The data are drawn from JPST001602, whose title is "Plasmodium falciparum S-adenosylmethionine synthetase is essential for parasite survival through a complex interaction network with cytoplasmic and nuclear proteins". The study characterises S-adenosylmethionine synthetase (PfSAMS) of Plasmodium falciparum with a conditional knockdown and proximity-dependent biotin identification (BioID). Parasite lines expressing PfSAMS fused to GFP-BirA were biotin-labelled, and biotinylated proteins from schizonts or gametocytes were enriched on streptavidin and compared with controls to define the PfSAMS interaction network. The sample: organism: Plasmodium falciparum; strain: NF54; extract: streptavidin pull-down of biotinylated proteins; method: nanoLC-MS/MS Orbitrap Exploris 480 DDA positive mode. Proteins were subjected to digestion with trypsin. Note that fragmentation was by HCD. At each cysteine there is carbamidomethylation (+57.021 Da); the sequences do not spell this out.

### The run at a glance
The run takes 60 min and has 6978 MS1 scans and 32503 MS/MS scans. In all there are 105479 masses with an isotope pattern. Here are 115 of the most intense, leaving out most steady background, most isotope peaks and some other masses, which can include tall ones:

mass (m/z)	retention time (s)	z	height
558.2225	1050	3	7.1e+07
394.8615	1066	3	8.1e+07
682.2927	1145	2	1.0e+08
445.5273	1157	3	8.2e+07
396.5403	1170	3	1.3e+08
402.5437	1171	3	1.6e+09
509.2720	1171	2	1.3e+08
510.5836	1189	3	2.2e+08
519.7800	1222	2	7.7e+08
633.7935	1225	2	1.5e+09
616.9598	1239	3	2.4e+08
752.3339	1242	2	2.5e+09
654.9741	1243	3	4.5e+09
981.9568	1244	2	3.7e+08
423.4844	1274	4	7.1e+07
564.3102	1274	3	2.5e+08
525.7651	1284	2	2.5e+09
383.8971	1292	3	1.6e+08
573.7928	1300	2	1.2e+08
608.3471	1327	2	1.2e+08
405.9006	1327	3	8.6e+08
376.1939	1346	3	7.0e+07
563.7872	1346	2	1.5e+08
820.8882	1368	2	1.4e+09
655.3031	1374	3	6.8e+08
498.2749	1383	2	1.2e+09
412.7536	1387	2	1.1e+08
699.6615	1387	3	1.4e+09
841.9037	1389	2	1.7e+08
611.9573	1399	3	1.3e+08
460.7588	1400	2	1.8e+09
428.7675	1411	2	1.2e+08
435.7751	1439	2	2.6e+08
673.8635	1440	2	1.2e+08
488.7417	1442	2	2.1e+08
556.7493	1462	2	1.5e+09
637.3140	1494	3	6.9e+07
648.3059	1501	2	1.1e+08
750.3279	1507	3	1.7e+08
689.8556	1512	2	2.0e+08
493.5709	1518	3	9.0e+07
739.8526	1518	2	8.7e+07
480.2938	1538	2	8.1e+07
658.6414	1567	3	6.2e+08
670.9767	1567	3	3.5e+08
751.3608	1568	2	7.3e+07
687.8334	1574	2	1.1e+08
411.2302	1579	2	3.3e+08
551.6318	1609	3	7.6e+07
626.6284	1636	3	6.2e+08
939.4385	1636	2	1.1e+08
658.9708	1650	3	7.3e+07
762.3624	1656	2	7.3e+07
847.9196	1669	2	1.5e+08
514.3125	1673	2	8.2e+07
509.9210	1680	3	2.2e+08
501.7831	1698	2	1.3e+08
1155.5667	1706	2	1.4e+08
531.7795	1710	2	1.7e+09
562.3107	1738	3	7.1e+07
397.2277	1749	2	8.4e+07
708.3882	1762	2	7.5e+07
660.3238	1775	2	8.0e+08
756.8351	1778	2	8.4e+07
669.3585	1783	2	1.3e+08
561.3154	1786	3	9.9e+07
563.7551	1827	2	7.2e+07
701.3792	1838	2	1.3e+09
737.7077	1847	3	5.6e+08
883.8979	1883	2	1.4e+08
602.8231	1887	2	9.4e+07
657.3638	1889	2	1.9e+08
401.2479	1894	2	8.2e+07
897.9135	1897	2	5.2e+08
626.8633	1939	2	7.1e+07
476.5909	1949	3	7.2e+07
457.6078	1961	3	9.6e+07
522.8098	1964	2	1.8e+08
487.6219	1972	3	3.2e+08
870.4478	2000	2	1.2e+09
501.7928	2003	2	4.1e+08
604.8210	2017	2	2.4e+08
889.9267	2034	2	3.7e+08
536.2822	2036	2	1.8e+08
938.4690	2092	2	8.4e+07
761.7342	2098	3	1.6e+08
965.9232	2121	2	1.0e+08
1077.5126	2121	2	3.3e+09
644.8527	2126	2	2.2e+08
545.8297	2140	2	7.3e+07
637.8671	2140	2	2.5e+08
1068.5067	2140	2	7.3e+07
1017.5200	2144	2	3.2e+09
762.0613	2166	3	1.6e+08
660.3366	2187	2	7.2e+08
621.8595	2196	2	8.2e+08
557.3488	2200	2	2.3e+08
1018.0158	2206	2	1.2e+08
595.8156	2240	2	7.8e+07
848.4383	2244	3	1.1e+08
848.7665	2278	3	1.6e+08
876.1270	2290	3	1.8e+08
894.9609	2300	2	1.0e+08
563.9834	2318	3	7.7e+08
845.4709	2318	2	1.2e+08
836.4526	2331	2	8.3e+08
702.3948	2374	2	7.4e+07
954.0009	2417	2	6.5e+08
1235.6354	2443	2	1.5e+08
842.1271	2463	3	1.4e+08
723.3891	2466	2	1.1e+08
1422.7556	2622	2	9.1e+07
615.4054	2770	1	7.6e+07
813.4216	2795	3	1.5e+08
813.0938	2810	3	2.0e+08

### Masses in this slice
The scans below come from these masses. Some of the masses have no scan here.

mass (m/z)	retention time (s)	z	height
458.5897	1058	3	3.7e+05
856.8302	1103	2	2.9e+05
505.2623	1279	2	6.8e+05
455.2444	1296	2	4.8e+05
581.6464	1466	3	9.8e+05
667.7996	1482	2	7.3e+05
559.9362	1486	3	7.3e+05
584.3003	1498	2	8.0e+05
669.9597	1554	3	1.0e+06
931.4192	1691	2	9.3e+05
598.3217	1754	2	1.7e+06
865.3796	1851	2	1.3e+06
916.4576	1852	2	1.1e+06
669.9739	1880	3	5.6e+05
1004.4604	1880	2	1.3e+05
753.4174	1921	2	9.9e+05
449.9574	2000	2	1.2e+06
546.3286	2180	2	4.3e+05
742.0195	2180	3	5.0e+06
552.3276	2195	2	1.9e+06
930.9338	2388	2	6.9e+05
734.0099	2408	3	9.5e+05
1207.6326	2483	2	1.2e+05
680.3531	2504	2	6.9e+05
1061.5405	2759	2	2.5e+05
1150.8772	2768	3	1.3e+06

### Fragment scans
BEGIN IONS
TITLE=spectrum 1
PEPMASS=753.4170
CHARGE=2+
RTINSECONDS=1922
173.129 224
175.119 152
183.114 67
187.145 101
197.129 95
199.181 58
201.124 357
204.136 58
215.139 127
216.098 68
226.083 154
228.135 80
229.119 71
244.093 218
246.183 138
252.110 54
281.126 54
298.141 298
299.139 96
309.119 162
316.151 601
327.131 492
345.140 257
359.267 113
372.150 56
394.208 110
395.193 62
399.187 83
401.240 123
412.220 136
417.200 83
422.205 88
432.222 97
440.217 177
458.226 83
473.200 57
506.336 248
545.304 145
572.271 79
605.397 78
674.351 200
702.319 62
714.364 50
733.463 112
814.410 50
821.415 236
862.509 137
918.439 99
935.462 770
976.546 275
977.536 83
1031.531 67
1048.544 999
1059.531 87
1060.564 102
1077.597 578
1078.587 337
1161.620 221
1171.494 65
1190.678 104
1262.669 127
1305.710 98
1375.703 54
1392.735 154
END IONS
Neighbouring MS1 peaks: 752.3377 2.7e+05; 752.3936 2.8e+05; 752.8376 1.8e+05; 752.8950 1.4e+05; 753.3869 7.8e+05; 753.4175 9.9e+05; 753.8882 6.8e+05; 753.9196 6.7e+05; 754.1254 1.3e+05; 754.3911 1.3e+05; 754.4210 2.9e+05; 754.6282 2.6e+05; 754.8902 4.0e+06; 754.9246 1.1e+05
What each peak is:
y(2)	246.18
y(3)	359.27
y(4)	506.34
y(5)	605.40
y(6)	733.46
y(7)	862.51
y(8)	976.55
y(9)	1077.60
y(10)	1190.68
y(11)	1305.71
y(12)	1392.74
b(2)	201.12
b(3)	316.15
y(9)-NH3	1060.56
y(12)-NH3	1375.70
b(2)-H2O	183.11
b(3)-H2O	298.14
a(2)	173.13
int. NEQ	372.15
int. SDIT	417.20
int. TNEQ	473.20
Best match: ISDITNEQVFLVK (prob. 99%)
Another precursor seems to contribute: ENTIINFEIQER, charge 2, m/z 753.39; its peaks: y(1) 175.12, b(2) 244.09, b(3) 345.14, y(3) 432.22, b(4) 458.23, y(4) 545.30, y(5) 674.35, y(6) 821.42, y(7) 935.46, y(8) 1048.54, y(10) 1262.67

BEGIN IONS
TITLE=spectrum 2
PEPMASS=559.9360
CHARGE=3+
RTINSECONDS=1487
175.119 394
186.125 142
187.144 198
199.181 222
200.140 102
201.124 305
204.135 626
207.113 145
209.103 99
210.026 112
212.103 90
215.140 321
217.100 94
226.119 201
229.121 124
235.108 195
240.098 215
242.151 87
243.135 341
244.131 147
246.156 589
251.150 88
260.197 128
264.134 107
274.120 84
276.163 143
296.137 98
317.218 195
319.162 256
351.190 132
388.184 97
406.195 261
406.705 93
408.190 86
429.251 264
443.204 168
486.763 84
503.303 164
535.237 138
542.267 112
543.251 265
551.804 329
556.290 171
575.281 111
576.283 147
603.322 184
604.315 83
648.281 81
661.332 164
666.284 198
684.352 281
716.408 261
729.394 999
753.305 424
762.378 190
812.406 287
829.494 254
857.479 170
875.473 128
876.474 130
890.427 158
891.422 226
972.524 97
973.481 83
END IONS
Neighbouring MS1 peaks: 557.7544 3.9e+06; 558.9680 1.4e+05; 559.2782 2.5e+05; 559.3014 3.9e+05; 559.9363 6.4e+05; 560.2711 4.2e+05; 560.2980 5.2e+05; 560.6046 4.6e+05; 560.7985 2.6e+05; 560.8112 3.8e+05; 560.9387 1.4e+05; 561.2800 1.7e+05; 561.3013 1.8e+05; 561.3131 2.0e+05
What each peak is:
y(2)	204.14
y(3)	319.16
y(4)	406.20
y(5)	535.24
y(6)	666.28
y(7)	753.31
b(2)	235.11
b(4)	443.20
b(5)	556.29
b(6)	684.35
b(7)	812.41
b(7)++	406.71
y(2)-H2O	186.13
y(4)-H2O	388.18
b(2)-H2O	217.10
a(2)	207.11
int. SAH	296.14
Best match: FSAHIQQLSMESN(+0.98)GK (prob. 99%)

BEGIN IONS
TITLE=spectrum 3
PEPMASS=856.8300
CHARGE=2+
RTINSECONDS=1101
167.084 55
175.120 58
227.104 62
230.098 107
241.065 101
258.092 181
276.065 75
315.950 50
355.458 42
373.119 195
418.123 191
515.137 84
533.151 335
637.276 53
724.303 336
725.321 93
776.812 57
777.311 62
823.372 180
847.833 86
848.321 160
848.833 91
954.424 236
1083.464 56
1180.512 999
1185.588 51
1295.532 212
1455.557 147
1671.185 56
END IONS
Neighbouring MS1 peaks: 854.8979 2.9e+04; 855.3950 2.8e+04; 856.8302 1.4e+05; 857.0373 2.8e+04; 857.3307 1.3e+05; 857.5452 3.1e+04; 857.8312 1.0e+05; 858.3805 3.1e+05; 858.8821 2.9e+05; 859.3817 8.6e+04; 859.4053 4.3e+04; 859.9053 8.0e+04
What each peak is:
y(1)	175.12
y(5)	637.28
y(6)	724.30
y(7)	823.37
y(8)	954.42
y(9)	1083.46
y(10)	1180.51
y(11)	1295.53
y(12)	1455.56
y(13)++	776.81
b(2)	258.09
b(3)	418.12
b(4)	533.15
b(4)-H2O	515.14
a(2)	230.10
precursor-H2O++	847.83
precursor-NH3++	848.32
int. PE	227.10
int. CD	276.07
int. PCD	373.12
y(13)++ 13C	777.31
Best match: CPCDPEMVSNSTCR (prob. 99%)

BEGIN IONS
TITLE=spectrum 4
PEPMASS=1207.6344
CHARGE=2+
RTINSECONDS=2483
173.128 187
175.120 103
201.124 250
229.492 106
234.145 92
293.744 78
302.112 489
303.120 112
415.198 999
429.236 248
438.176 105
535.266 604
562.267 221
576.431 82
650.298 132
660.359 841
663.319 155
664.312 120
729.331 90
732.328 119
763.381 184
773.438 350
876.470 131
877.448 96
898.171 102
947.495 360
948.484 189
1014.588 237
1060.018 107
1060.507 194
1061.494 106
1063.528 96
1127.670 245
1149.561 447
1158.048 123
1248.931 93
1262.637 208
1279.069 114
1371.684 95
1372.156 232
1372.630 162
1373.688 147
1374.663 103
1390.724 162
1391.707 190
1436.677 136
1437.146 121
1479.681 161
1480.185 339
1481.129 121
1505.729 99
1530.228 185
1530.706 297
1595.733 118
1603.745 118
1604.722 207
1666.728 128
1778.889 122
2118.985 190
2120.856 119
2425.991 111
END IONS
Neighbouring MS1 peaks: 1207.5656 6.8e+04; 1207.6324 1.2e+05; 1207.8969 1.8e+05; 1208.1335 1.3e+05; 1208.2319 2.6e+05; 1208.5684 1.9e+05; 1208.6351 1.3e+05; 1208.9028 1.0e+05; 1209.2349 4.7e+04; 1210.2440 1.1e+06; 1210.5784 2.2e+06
What each peak is:
y(2)	234.15
y(6)	660.36
y(7)	773.44
y(9)	1014.59
y(10)	1127.67
b(2)	201.12
b(4)	429.24
a(2)	173.13
Best match: SLLDVQEECNVILQLPTEVSK (prob. 90%)

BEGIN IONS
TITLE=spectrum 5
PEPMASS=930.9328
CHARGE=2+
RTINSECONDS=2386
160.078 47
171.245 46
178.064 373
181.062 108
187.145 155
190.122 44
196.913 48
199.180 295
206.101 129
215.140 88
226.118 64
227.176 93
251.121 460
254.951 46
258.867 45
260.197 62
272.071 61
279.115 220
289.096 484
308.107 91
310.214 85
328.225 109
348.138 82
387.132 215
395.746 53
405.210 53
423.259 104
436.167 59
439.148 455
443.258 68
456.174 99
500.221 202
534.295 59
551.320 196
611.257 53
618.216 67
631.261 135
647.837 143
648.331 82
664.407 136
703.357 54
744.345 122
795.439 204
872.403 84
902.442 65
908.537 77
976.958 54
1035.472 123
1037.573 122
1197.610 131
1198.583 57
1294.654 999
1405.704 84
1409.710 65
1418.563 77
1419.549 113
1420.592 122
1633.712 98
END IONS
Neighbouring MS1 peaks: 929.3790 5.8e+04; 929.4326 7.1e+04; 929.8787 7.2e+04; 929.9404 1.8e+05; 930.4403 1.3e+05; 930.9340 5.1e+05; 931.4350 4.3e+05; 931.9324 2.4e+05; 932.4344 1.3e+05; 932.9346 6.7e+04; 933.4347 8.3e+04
What each peak is:
y(2)	260.20
y(3)	423.26
y(4)	551.32
y(5)	664.41
y(6)	795.44
y(7)	908.54
y(8)	1037.57
y(9)	1197.61
y(10)	1294.65
y(10)++	647.84
b(2)	279.12
b(3)	439.15
y(4)-NH3	534.30
y(11)-NH3	1405.70
y(11)-NH3++	703.36
b(11)-H2O	1420.59
a(2)	251.12
int. QP	226.12
int. CQ	289.10
int. FC	308.11
int. PCE	387.13
int. FCQ	436.17
int. PCEI	500.22
int. PCEIM	631.26
int. PCEIMI	744.35
Best match: MFCQPCEIMIQYLK (prob. 99%)

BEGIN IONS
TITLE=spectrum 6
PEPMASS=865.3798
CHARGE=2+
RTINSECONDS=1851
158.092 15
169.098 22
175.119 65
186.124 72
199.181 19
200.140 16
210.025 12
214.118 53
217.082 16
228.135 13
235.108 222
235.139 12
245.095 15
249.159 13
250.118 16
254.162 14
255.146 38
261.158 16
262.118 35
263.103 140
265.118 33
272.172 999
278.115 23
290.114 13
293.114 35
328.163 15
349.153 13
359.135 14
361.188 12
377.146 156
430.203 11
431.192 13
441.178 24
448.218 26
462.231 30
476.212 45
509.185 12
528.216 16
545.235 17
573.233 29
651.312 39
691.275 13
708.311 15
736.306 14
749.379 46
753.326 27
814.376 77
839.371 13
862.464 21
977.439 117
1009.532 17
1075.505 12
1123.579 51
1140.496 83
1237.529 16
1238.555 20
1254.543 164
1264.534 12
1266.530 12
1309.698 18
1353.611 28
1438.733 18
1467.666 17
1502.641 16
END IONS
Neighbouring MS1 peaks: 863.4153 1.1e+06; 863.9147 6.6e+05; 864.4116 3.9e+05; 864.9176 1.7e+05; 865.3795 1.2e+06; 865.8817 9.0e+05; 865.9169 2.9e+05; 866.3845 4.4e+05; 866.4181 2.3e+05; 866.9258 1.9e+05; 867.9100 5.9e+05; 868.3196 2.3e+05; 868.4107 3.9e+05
What each peak is:
y(1)	175.12
y(2)	272.17
y(5)	651.31
y(6)	814.38
y(7)	977.44
y(8)	1140.50
y(9)	1254.54
y(10)	1353.61
y(11)	1467.67
b(2)	263.10
b(3)	377.15
b(4)	476.21
b(6)	753.33
y(1)-NH3	158.09
y(2)-H2O	254.16
y(2)-NH3	255.15
y(9)-NH3	1237.53
b(2)-H2O	245.10
b(3)-H2O	359.14
b(5)-NH3	573.23
a(2)	235.11
a(3)	349.15
a(4)	448.22
int. NV-CO	186.12
int. NV	214.12
int. NY-CO	250.12
int. FN	262.12
int. YT	265.12
int. NY	278.12
int. NVN	328.16
int. FNV	361.19
int. NYY	441.18
Best match: DFNVNYYYTYDPR (prob. 99%)

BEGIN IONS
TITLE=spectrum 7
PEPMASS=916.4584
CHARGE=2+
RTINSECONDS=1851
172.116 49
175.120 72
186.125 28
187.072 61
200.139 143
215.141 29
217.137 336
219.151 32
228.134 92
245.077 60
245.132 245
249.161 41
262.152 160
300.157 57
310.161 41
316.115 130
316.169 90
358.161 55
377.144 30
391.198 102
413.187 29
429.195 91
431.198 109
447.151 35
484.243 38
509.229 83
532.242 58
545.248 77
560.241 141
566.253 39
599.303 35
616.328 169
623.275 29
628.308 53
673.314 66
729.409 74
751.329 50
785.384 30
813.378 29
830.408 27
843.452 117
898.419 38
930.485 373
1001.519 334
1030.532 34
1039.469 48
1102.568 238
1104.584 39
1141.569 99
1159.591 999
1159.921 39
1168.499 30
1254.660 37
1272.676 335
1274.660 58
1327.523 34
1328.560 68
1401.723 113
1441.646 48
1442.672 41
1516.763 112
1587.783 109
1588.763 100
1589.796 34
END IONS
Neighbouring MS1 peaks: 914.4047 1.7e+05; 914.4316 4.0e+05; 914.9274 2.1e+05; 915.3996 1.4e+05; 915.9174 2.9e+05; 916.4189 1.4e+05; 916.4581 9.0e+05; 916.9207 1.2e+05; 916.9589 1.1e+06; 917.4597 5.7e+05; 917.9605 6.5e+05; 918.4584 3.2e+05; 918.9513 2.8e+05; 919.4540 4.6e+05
What each peak is:
y(1)	175.12
y(2)	262.15
y(3)	616.33
y(4)	729.41
y(5)	843.45
y(6)	930.49
y(7)	1001.52
y(8)	1102.57
y(9)	1159.59
y(10)	1272.68
y(11)	1401.72
y(12)	1516.76
y(13)	1587.78
b(2)	245.13
b(3)	316.17
b(4)	431.20
b(5)	560.24
b(6)	673.31
y(3)-NH3	599.30
y(9)-H2O	1141.57
y(10)-H2O	1254.66
y(13)-H2O++	785.38
b(4)-H2O	413.19
b(8)-H2O	813.38
a(2)	217.14
a(5)	532.24
int. AD	187.07
int. NI-CO	200.14
int. NI	228.13
int. DE	245.08
int. LAD	300.16
int. ADE	316.12
int. DEL	358.16
Best match: MLADELGTASNIK(+226.08)SR (prob. 90%)

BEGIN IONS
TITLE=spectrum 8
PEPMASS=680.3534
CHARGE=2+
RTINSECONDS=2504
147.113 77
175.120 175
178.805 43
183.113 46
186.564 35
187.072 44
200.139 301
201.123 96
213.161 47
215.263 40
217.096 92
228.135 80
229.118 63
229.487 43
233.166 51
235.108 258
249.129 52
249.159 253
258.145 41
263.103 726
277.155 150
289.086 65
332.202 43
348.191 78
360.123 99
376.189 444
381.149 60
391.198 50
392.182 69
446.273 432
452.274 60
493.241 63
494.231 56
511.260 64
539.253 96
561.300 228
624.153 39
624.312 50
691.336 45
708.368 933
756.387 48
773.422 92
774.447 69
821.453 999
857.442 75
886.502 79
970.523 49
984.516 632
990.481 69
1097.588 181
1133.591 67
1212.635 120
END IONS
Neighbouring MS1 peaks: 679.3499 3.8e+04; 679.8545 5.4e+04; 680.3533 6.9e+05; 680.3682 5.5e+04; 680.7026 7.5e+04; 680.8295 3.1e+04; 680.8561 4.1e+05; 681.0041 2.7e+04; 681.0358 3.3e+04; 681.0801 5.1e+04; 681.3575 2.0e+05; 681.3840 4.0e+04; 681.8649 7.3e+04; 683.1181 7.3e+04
What each peak is:
y(1)	175.12
y(4)	446.27
y(5)	561.30
y(6)	708.37
y(7)	821.45
y(8)	984.52
y(10)	1212.64
b(2)	263.10
b(3)	376.19
b(4)	539.25
y(6)-NH3	691.34
a(2)	235.11
a(3)	348.19
a(4)	511.26
int. SI-H2O	183.11
int. DA	187.07
int. SI	201.12
int. DL	229.12
int. LY-CO	249.16
int. LY	277.16
int. DLY	392.18
Best match: FDLYIFDASIR (prob. 99%)

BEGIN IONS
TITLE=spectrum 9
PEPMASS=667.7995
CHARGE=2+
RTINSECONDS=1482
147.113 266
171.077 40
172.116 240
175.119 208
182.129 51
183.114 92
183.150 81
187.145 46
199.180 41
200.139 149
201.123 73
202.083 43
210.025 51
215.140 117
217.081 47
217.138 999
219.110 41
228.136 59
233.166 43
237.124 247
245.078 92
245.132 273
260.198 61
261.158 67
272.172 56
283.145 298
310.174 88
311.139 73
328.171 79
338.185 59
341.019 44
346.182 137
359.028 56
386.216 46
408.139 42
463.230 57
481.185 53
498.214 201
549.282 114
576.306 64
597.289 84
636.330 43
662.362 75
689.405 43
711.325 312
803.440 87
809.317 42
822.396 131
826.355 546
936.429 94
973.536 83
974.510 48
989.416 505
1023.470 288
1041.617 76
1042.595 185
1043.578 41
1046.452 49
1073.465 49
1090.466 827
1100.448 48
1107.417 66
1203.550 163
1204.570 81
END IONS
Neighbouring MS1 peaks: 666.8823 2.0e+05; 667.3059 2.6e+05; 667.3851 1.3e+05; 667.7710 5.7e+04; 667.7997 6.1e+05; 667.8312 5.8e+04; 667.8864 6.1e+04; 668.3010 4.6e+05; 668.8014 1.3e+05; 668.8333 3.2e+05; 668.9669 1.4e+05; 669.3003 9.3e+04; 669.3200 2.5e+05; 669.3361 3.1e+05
What each peak is:
y(1)	175.12
y(2)	338.19
y(3)	498.21
y(4)	597.29
y(5)	711.33
y(6)	826.36
y(7)	989.42
y(8)	1090.47
y(9)	1203.55
b(2)	245.13
b(3)	346.18
y(3)-NH3	481.19
b(3)-H2O	328.17
a(2)	217.14
int. LT-CO	187.15
int. LT	215.14
Best match: MLTYDNVCYR (prob. 99%)

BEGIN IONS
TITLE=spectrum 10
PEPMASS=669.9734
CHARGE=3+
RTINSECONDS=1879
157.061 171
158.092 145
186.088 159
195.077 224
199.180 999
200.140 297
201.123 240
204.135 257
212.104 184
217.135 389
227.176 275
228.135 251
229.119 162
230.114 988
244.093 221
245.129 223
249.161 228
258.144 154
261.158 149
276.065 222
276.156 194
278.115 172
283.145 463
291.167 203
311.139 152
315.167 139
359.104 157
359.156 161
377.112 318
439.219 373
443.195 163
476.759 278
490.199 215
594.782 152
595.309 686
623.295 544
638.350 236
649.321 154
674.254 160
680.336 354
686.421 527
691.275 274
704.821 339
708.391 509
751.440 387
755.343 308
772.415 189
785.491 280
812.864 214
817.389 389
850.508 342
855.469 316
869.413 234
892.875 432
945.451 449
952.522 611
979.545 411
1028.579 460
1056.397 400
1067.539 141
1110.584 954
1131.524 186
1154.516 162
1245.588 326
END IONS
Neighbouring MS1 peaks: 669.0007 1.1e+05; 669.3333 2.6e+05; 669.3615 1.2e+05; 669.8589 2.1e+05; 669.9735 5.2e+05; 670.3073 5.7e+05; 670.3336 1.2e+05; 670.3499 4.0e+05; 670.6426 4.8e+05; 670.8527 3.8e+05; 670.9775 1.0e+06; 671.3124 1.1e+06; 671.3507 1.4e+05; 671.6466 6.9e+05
What each peak is:
y(2)	276.16
y(3)	439.22
y(5)	595.31
y(6)	708.39
y(7)	855.47
y(8)	952.52
y(8)++	476.76
y(9)	1067.54
b(3)	359.16
b(4)	490.20
b(6)	691.28
b(9)	1056.40
y(2)-H2O	258.14
b(6)-NH3	674.25
Best match: DKDMSNYSDPFLGVYEK (prob. 99%)

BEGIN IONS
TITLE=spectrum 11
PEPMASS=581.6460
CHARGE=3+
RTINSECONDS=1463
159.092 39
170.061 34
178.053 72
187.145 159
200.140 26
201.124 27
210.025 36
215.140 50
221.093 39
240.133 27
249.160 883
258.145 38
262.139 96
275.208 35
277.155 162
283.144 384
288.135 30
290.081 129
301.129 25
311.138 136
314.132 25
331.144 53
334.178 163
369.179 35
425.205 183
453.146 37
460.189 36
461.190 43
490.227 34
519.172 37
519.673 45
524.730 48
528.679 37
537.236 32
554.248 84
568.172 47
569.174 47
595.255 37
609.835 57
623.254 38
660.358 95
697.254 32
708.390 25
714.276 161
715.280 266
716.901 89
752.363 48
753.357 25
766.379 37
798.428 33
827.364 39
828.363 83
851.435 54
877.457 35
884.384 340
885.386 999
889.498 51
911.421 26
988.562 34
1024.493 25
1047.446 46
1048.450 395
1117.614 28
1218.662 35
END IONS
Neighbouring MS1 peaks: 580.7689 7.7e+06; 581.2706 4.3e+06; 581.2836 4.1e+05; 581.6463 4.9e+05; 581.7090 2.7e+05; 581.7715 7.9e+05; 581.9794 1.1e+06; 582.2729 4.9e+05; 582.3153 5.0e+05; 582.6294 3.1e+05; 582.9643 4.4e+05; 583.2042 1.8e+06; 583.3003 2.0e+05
What each peak is:
y(2)	275.21
y(7)	889.50
y(8)	988.56
y(9)	1117.61
y(10)	1218.66
y(10)++	609.84
y(11)++	660.36
y(12)++	716.90
y(13)++	798.43
b(2)	311.14
y(12)-NH3++	708.39
a(2)	283.14
Best match: FYLTTEVDKEEIKK (prob. 99%)
Another precursor seems to contribute: LYGICEYDK, charge 2, m/z 580.77; its peaks: y(2) 262.14, b(2) 277.16, b(3) 334.18, y(3) 425.21, y(4) 554.25, y(5) 714.28, y(6) 827.36, y(7) 884.38, y(8) 1047.45

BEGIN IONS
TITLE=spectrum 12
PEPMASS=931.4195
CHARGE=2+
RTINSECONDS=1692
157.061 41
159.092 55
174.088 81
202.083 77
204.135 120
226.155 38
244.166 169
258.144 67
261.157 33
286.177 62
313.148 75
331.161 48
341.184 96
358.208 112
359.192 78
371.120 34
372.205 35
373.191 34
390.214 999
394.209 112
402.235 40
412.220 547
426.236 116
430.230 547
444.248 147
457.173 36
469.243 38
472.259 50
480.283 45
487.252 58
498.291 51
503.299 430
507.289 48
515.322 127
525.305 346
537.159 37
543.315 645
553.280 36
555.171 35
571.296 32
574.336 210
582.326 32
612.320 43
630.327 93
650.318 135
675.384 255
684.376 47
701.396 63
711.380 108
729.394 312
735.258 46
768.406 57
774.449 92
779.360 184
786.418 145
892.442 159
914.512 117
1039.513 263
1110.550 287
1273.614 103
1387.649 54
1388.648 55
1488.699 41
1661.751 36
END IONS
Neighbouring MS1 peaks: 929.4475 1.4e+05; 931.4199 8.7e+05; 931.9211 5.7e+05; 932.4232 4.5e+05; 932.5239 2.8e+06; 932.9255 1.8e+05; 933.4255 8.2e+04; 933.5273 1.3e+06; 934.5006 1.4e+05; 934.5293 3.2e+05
What each peak is:
y(2)	244.17
y(3)	358.21
y(4)	487.25
y(5)	650.32
y(6)	779.36
y(7)	892.44
y(8)	1039.51
y(9)	1110.55
y(10)	1273.61
y(11)	1387.65
y(12)	1488.70
b(2)	202.08
y(2)-H2O	226.16
y(3)-NH3	341.18
y(4)-H2O	469.24
b(5)-H2O	457.17
b(7)-NH3	735.26
a(2)	174.09
y(11) 13C	1388.65
Best match: NSN(+0.98)GTNYAFIEYENPK (prob. 90%)

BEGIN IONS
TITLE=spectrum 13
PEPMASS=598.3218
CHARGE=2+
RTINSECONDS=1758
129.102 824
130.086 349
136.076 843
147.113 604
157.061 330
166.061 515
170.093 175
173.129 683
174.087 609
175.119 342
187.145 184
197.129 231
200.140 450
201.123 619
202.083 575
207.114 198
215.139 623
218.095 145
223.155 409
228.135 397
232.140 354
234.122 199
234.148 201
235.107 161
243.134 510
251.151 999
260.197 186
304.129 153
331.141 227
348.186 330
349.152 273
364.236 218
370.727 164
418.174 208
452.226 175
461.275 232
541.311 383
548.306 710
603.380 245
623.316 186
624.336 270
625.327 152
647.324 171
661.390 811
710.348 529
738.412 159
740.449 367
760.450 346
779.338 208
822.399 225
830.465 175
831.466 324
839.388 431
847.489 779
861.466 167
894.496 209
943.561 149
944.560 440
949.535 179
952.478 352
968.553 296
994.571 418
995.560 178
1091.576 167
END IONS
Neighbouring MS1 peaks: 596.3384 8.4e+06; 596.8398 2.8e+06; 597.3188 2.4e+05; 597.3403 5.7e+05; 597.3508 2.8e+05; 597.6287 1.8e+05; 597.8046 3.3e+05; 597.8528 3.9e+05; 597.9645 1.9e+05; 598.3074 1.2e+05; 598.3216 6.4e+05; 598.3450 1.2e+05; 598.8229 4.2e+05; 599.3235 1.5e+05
What each peak is:
y(1)	147.11
y(2)	234.15
y(3)	348.19
y(4)	461.28
y(5)	548.31
y(6)	661.39
y(7)	760.45
y(8)	847.49
y(9)	994.57
b(2)	202.08
b(3)	349.15
y(1)-H2O	129.10
y(1)-NH3	130.09
y(8)-NH3	830.47
b(3)-H2O	331.14
b(4)-H2O	418.17
a(2)	174.09
Best match: NSFSVISLNSK (prob. 99%)

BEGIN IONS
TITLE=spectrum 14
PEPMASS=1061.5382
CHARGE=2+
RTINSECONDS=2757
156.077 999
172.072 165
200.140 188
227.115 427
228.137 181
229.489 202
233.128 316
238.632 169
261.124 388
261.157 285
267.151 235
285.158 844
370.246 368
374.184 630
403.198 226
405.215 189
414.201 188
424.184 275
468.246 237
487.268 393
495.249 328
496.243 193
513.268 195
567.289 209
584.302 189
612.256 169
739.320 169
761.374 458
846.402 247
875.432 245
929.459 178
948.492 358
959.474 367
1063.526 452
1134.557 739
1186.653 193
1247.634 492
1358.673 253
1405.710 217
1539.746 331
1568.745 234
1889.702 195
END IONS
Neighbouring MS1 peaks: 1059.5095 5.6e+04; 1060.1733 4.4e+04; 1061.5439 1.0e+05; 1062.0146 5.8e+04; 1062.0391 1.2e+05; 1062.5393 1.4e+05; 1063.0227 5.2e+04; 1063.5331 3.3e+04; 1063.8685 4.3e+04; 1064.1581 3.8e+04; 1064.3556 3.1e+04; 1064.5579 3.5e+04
What each peak is:
y(1)	156.08
y(2)	227.12
y(3)	374.18
y(4)	487.27
y(8)	948.49
y(9)	1063.53
y(10)	1134.56
y(11)	1247.63
b(3)	285.16
b(5)	513.27
b(6)	584.30
b(8)	875.43
y(6)-NH3	761.37
y(12)-NH3	1358.67
b(5)-NH3	496.24
int. GN	172.07
int. NI-CO	200.14
int. NI	228.14
int. YQL	405.22
int. NIDA	414.20
Best match: LGNIDAYQLADGIQYIFAH (prob. 99%)

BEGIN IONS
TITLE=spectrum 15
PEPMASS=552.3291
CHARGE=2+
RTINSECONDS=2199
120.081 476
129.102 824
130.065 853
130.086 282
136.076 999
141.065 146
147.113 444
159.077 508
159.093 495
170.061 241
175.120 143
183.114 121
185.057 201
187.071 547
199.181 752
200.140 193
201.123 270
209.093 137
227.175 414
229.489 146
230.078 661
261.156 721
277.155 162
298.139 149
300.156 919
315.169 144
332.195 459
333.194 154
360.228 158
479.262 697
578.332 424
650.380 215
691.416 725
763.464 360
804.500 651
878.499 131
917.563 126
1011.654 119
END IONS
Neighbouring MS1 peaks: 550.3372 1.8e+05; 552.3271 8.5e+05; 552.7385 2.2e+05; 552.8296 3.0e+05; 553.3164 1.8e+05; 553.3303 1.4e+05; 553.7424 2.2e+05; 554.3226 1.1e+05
What each peak is:
y(1)	147.11
y(2)	261.16
y(3)	332.20
y(4)	479.26
y(5)	578.33
y(6)	691.42
y(7)	804.50
b(2)	187.07
b(3)	300.16
y(1)-H2O	129.10
y(1)-NH3	130.09
y(3)-NH3	315.17
a(2)	159.08
int. II-CO	199.18
int. II	227.18
int. LVF	360.23
imm. F	120.08
Best match: DAIILVFANK (prob. 99%)

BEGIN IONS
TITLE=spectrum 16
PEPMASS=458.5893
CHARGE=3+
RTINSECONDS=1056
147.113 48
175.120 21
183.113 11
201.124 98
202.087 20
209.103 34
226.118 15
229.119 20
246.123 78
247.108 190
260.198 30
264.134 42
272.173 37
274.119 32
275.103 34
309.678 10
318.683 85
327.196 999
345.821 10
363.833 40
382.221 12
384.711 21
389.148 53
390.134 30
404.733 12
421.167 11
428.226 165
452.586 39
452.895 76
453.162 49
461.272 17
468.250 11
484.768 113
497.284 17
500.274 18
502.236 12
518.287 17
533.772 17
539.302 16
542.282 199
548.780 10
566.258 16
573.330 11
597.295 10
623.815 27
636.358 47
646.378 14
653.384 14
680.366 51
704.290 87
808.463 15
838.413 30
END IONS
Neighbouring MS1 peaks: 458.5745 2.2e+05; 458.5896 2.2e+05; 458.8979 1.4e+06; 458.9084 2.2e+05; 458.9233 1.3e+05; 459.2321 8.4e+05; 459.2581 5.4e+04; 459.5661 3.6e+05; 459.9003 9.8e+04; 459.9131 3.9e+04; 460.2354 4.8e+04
What each peak is:
y(1)	147.11
y(2)	260.20
y(4)	518.29
y(5)	646.38
y(9)++	573.33
b(2)	229.12
y(4)-H2O	500.27
b(4)-H2O	468.25
b(5)-H2O	597.30
b(9)-H2O++	548.78
a(2)	201.12
precursor-H2O+++	452.59
Best match: EVKEEIKEEIK (prob. 70%)

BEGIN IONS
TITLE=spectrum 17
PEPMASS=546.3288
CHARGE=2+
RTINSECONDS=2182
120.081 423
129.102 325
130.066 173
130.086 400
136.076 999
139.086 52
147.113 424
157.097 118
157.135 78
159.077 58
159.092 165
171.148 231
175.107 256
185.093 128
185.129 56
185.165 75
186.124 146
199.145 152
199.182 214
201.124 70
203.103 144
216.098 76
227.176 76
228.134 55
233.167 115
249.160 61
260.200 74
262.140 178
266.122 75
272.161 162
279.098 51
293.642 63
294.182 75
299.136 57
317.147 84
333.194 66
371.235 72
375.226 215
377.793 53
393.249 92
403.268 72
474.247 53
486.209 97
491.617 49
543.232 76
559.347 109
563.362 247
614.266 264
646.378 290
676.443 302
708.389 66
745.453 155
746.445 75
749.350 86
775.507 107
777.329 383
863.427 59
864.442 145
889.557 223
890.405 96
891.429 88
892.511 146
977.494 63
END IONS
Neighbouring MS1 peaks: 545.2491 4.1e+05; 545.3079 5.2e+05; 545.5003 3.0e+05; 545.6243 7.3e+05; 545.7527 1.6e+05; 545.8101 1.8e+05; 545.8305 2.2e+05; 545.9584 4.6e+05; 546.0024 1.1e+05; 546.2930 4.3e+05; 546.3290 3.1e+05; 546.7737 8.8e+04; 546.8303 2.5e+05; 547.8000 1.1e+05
What each peak is:
y(1)	147.11
y(3)	393.25
y(5)	563.36
y(6)	676.44
y(7)	775.51
y(8)	889.56
b(2)	203.10
b(3)	317.15
y(1)-H2O	129.10
y(1)-NH3	130.09
b(2)-H2O	185.09
b(3)-H2O	299.14
a(2)	175.11
imm. F	120.08
Best match: TTNVIGLFVK (prob. 99%)

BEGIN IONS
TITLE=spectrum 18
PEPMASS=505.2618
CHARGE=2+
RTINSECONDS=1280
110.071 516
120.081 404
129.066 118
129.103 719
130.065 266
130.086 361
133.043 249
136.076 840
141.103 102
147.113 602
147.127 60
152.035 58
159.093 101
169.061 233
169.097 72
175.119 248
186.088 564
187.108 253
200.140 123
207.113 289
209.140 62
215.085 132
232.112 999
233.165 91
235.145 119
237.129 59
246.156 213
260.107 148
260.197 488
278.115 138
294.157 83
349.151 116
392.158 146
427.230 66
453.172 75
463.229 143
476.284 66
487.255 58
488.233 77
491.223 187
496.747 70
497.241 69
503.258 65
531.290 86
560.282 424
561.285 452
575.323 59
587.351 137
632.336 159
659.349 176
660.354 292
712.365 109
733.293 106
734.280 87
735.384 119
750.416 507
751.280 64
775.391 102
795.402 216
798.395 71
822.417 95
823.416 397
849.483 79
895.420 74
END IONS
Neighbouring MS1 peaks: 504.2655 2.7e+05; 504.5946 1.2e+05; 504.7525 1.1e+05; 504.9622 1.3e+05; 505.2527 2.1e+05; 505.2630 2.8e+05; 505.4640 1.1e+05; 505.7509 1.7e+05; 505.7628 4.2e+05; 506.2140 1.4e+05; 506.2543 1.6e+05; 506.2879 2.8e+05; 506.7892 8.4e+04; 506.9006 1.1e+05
What each peak is:
y(1)	147.11
y(2)	260.20
y(5)	587.35
y(6)	750.42
y(7)	849.48
b(2)	260.11
y(1)-H2O	129.10
y(1)-NH3	130.09
b(6)-NH3	733.29
a(1)	133.04
a(2)	232.11
precursor-NH3++	496.75
int. YNN	392.16
int. VYNN	491.22
imm. Y	136.08
Best match: CVYNNVIK (prob. 99%)

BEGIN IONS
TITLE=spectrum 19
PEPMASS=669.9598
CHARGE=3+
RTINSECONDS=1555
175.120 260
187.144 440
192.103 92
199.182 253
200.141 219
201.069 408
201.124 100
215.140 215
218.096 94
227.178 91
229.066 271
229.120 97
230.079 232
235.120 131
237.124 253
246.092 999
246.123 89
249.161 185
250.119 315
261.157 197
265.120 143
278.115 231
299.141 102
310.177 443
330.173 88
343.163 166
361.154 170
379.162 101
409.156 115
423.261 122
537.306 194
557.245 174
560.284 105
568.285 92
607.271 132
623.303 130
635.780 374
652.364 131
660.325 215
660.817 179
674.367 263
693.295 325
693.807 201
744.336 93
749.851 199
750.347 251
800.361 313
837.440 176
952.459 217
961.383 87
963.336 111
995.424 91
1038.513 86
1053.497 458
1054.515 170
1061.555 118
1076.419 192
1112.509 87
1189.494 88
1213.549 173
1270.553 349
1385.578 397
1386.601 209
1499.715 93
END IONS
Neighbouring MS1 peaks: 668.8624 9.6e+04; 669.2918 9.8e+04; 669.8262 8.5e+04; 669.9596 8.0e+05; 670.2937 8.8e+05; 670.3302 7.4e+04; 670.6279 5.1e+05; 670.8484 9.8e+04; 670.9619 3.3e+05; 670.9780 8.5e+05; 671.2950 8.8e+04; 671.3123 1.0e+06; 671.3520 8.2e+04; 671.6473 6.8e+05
What each peak is:
y(2)	310.18
y(3)	423.26
y(4)	537.31
y(5)	674.37
y(6)	837.44
y(7)	952.46
y(8)	1053.50
y(9)	1213.55
y(9)++	607.27
y(10)	1270.55
y(10)++	635.78
y(11)	1385.58
y(11)++	693.30
y(13)++	800.36
b(2)	246.09
b(3)	409.16
b(2)-NH3	229.07
a(2)	218.10
int. TL-CO	187.14
int. LD-CO	201.12
int. TL	215.14
int. LD	229.12
int. YT-CO	237.12
int. NY-CO	250.12
int. YT	265.12
int. NY	278.12
int. NYT-H2O	361.15
int. NYT	379.16
Best match: MNYTLDGCTDYHNIYK (prob. 99%)

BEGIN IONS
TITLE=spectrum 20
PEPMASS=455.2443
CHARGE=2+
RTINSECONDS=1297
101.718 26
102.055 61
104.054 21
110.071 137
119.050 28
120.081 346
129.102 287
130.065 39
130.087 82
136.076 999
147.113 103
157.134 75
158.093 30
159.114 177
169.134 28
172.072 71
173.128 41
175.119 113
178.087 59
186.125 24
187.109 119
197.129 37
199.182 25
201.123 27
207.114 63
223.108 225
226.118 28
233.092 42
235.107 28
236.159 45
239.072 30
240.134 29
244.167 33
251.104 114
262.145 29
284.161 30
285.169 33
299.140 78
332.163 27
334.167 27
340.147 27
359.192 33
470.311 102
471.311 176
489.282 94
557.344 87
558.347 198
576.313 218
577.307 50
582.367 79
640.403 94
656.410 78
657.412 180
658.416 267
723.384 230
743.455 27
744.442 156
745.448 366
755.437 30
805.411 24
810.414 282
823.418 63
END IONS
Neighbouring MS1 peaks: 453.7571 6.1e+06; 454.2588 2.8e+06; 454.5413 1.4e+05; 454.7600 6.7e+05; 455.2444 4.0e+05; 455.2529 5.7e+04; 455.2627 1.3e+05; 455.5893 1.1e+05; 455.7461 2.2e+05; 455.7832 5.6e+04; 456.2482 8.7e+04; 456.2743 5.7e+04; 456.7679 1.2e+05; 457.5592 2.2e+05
What each peak is:
y(1)	175.12
y(4)	489.28
y(5)	576.31
y(6)	723.38
y(7)	810.41
b(2)	187.11
y(1)-NH3	158.09
a(2)	159.11
imm. F	120.08
Best match: VSFSNISR (prob. 99%)

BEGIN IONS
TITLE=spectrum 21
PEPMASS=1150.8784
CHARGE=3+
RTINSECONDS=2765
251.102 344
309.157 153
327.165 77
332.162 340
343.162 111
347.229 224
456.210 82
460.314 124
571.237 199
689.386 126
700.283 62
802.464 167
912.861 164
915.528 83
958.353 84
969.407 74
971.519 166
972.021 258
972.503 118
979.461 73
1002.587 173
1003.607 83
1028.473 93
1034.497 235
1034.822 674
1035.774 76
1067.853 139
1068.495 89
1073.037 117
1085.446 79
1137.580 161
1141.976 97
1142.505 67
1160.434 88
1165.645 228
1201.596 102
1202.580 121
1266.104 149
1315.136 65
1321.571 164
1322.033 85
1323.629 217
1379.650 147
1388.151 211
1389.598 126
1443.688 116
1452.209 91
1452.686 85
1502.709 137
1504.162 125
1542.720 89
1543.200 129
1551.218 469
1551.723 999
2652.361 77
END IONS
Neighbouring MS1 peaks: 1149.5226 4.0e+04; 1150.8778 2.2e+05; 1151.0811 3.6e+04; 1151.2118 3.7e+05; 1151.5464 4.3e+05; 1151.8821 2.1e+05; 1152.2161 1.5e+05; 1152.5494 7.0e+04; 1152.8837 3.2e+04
What each peak is:
y(3)	347.23
y(4)	460.31
y(6)	689.39
y(7)	802.46
y(9)	1002.59
y(10)	1165.65
y(16)++	971.52
y(20)++	1201.60
y(21)++	1266.10
y(22)++	1323.63
y(23)++	1388.15
y(25)++	1502.71
y(26)++	1551.22
b(2)	251.10
y(22)-NH3++	1315.14
y(23)-NH3++	1379.65
y(24)-NH3++	1443.69
y(26)-NH3++	1542.72
b(3)-H2O	332.16
int. PTQ-H2O	309.16
int. PTQ	327.17
int. LND	343.16
int. PTQE	456.21
int. PTQED	571.24
int. PTQEDE	700.28
y(16)++ 13C	972.02
y(26)++ 13C	1551.72
Best match: YSVPTQEDEEESDTRENYIYSILNDIISK (prob. 99%)

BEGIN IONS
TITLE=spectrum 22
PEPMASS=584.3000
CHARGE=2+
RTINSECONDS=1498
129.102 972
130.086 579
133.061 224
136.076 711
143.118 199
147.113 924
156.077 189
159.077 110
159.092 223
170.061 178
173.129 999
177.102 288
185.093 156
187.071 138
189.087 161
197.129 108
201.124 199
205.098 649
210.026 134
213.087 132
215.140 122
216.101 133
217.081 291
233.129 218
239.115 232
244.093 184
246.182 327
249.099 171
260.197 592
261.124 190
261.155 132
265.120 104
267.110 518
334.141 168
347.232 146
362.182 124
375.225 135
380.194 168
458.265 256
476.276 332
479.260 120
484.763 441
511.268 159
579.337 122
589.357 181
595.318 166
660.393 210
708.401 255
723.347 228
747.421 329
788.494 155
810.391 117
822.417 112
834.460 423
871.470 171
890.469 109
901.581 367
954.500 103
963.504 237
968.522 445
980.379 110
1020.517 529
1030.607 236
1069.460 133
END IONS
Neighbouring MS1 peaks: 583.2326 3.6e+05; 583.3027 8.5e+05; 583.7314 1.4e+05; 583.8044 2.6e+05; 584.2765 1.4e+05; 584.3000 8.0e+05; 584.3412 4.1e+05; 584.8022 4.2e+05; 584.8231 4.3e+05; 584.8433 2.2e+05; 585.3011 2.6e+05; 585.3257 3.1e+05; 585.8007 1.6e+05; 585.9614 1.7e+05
What each peak is:
y(1)	147.11
y(2)	260.20
y(3)	375.23
y(4)	476.28
y(5)	589.36
y(6)	660.39
y(7)	747.42
y(8)	834.46
y(9)	963.50
y(10)	1020.52
b(2)	205.10
b(3)	334.14
y(1)-H2O	129.10
y(1)-NH3	130.09
y(4)-H2O	458.27
a(2)	177.10
Best match: FGESSAITDIK (prob. 99%)
Another precursor seems to contribute: SIPYIHPDVK, charge 2, m/z 584.82; its peaks: b(2) 201.12, y(2) 246.18, y(5) 595.32, y(6) 708.40, y(7) 871.47, y(8) 968.52

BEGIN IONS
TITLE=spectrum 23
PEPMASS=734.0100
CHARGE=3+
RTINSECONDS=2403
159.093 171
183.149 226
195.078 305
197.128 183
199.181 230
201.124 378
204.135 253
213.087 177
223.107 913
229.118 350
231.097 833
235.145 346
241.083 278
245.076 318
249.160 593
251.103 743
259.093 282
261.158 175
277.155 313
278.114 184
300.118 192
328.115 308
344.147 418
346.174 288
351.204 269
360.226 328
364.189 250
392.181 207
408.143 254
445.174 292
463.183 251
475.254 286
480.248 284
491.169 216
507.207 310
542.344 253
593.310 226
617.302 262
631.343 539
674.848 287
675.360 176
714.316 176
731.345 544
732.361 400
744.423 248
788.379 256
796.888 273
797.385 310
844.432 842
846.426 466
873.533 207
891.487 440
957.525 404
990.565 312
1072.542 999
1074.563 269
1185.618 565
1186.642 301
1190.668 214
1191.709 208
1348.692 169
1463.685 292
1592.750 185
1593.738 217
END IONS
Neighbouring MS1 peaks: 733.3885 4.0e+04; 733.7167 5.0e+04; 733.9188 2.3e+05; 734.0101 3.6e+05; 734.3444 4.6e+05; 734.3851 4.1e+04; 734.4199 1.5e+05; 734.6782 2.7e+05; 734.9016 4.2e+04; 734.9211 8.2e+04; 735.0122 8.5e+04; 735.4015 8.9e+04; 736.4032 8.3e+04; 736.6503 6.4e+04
What each peak is:
y(3)	351.20
y(4)	480.25
y(5)	617.30
y(6)	731.35
y(7)	844.43
y(8)	957.53
y(9)	1072.54
y(10)	1185.62
y(10)++	593.31
y(11)	1348.69
y(11)++	674.85
y(12)++	732.36
y(13)	1592.75
y(13)++	796.89
y(14)++	846.43
b(2)	259.09
y(2)-NH3	277.16
y(6)-NH3	714.32
y(13)-NH3++	788.38
b(2)-H2O	241.08
b(3)-H2O	328.12
b(4)-H2O	491.17
a(2)	231.10
int. VE-CO	201.12
int. SY-CO	223.11
int. VE	229.12
int. ED	245.08
int. SY	251.10
int. VED	344.15
int. YVE	392.18
int. EDY	408.14
int. YVED	507.21
y(13)++ 13C	797.39
Best match: EESYVEDYLDILNHEGFK (prob. 99%)

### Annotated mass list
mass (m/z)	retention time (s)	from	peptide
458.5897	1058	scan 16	EVKEEIKEEIK (uncertain)
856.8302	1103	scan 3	CPCDPEMVSNSTCR
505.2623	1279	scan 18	CVYNNVIK
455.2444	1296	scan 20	VSFSNISR
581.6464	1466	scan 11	FYLTTEVDKEEIKK
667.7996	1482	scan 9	MLTYDNVCYR
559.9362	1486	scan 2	FSAHIQQLSMESN(+0.98)GK
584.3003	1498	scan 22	FGESSAITDIK
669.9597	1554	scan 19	MNYTLDGCTDYHNIYK
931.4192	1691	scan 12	NSN(+0.98)GTNYAFIEYENPK
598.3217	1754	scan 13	NSFSVISLNSK
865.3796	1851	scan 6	DFNVNYYYTYDPR
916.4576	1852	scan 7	MLADELGTASNIK(+226.08)SR
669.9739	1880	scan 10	DKDMSNYSDPFLGVYEK
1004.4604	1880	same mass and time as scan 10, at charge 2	DKDMSNYSDPFLGVYEK
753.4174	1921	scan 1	ISDITNEQVFLVK
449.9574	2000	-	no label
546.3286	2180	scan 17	TTNVIGLFVK
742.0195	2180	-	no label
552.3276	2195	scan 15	DAIILVFANK
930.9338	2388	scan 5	MFCQPCEIMIQYLK
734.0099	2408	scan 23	EESYVEDYLDILNHEGFK
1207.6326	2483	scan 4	SLLDVQEECNVILQLPTEVSK
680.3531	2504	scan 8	FDLYIFDASIR
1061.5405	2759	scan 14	LGNIDAYQLADGIQYIFAH
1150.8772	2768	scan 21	YSVPTQEDEEESDTRENYIYSILNDIISK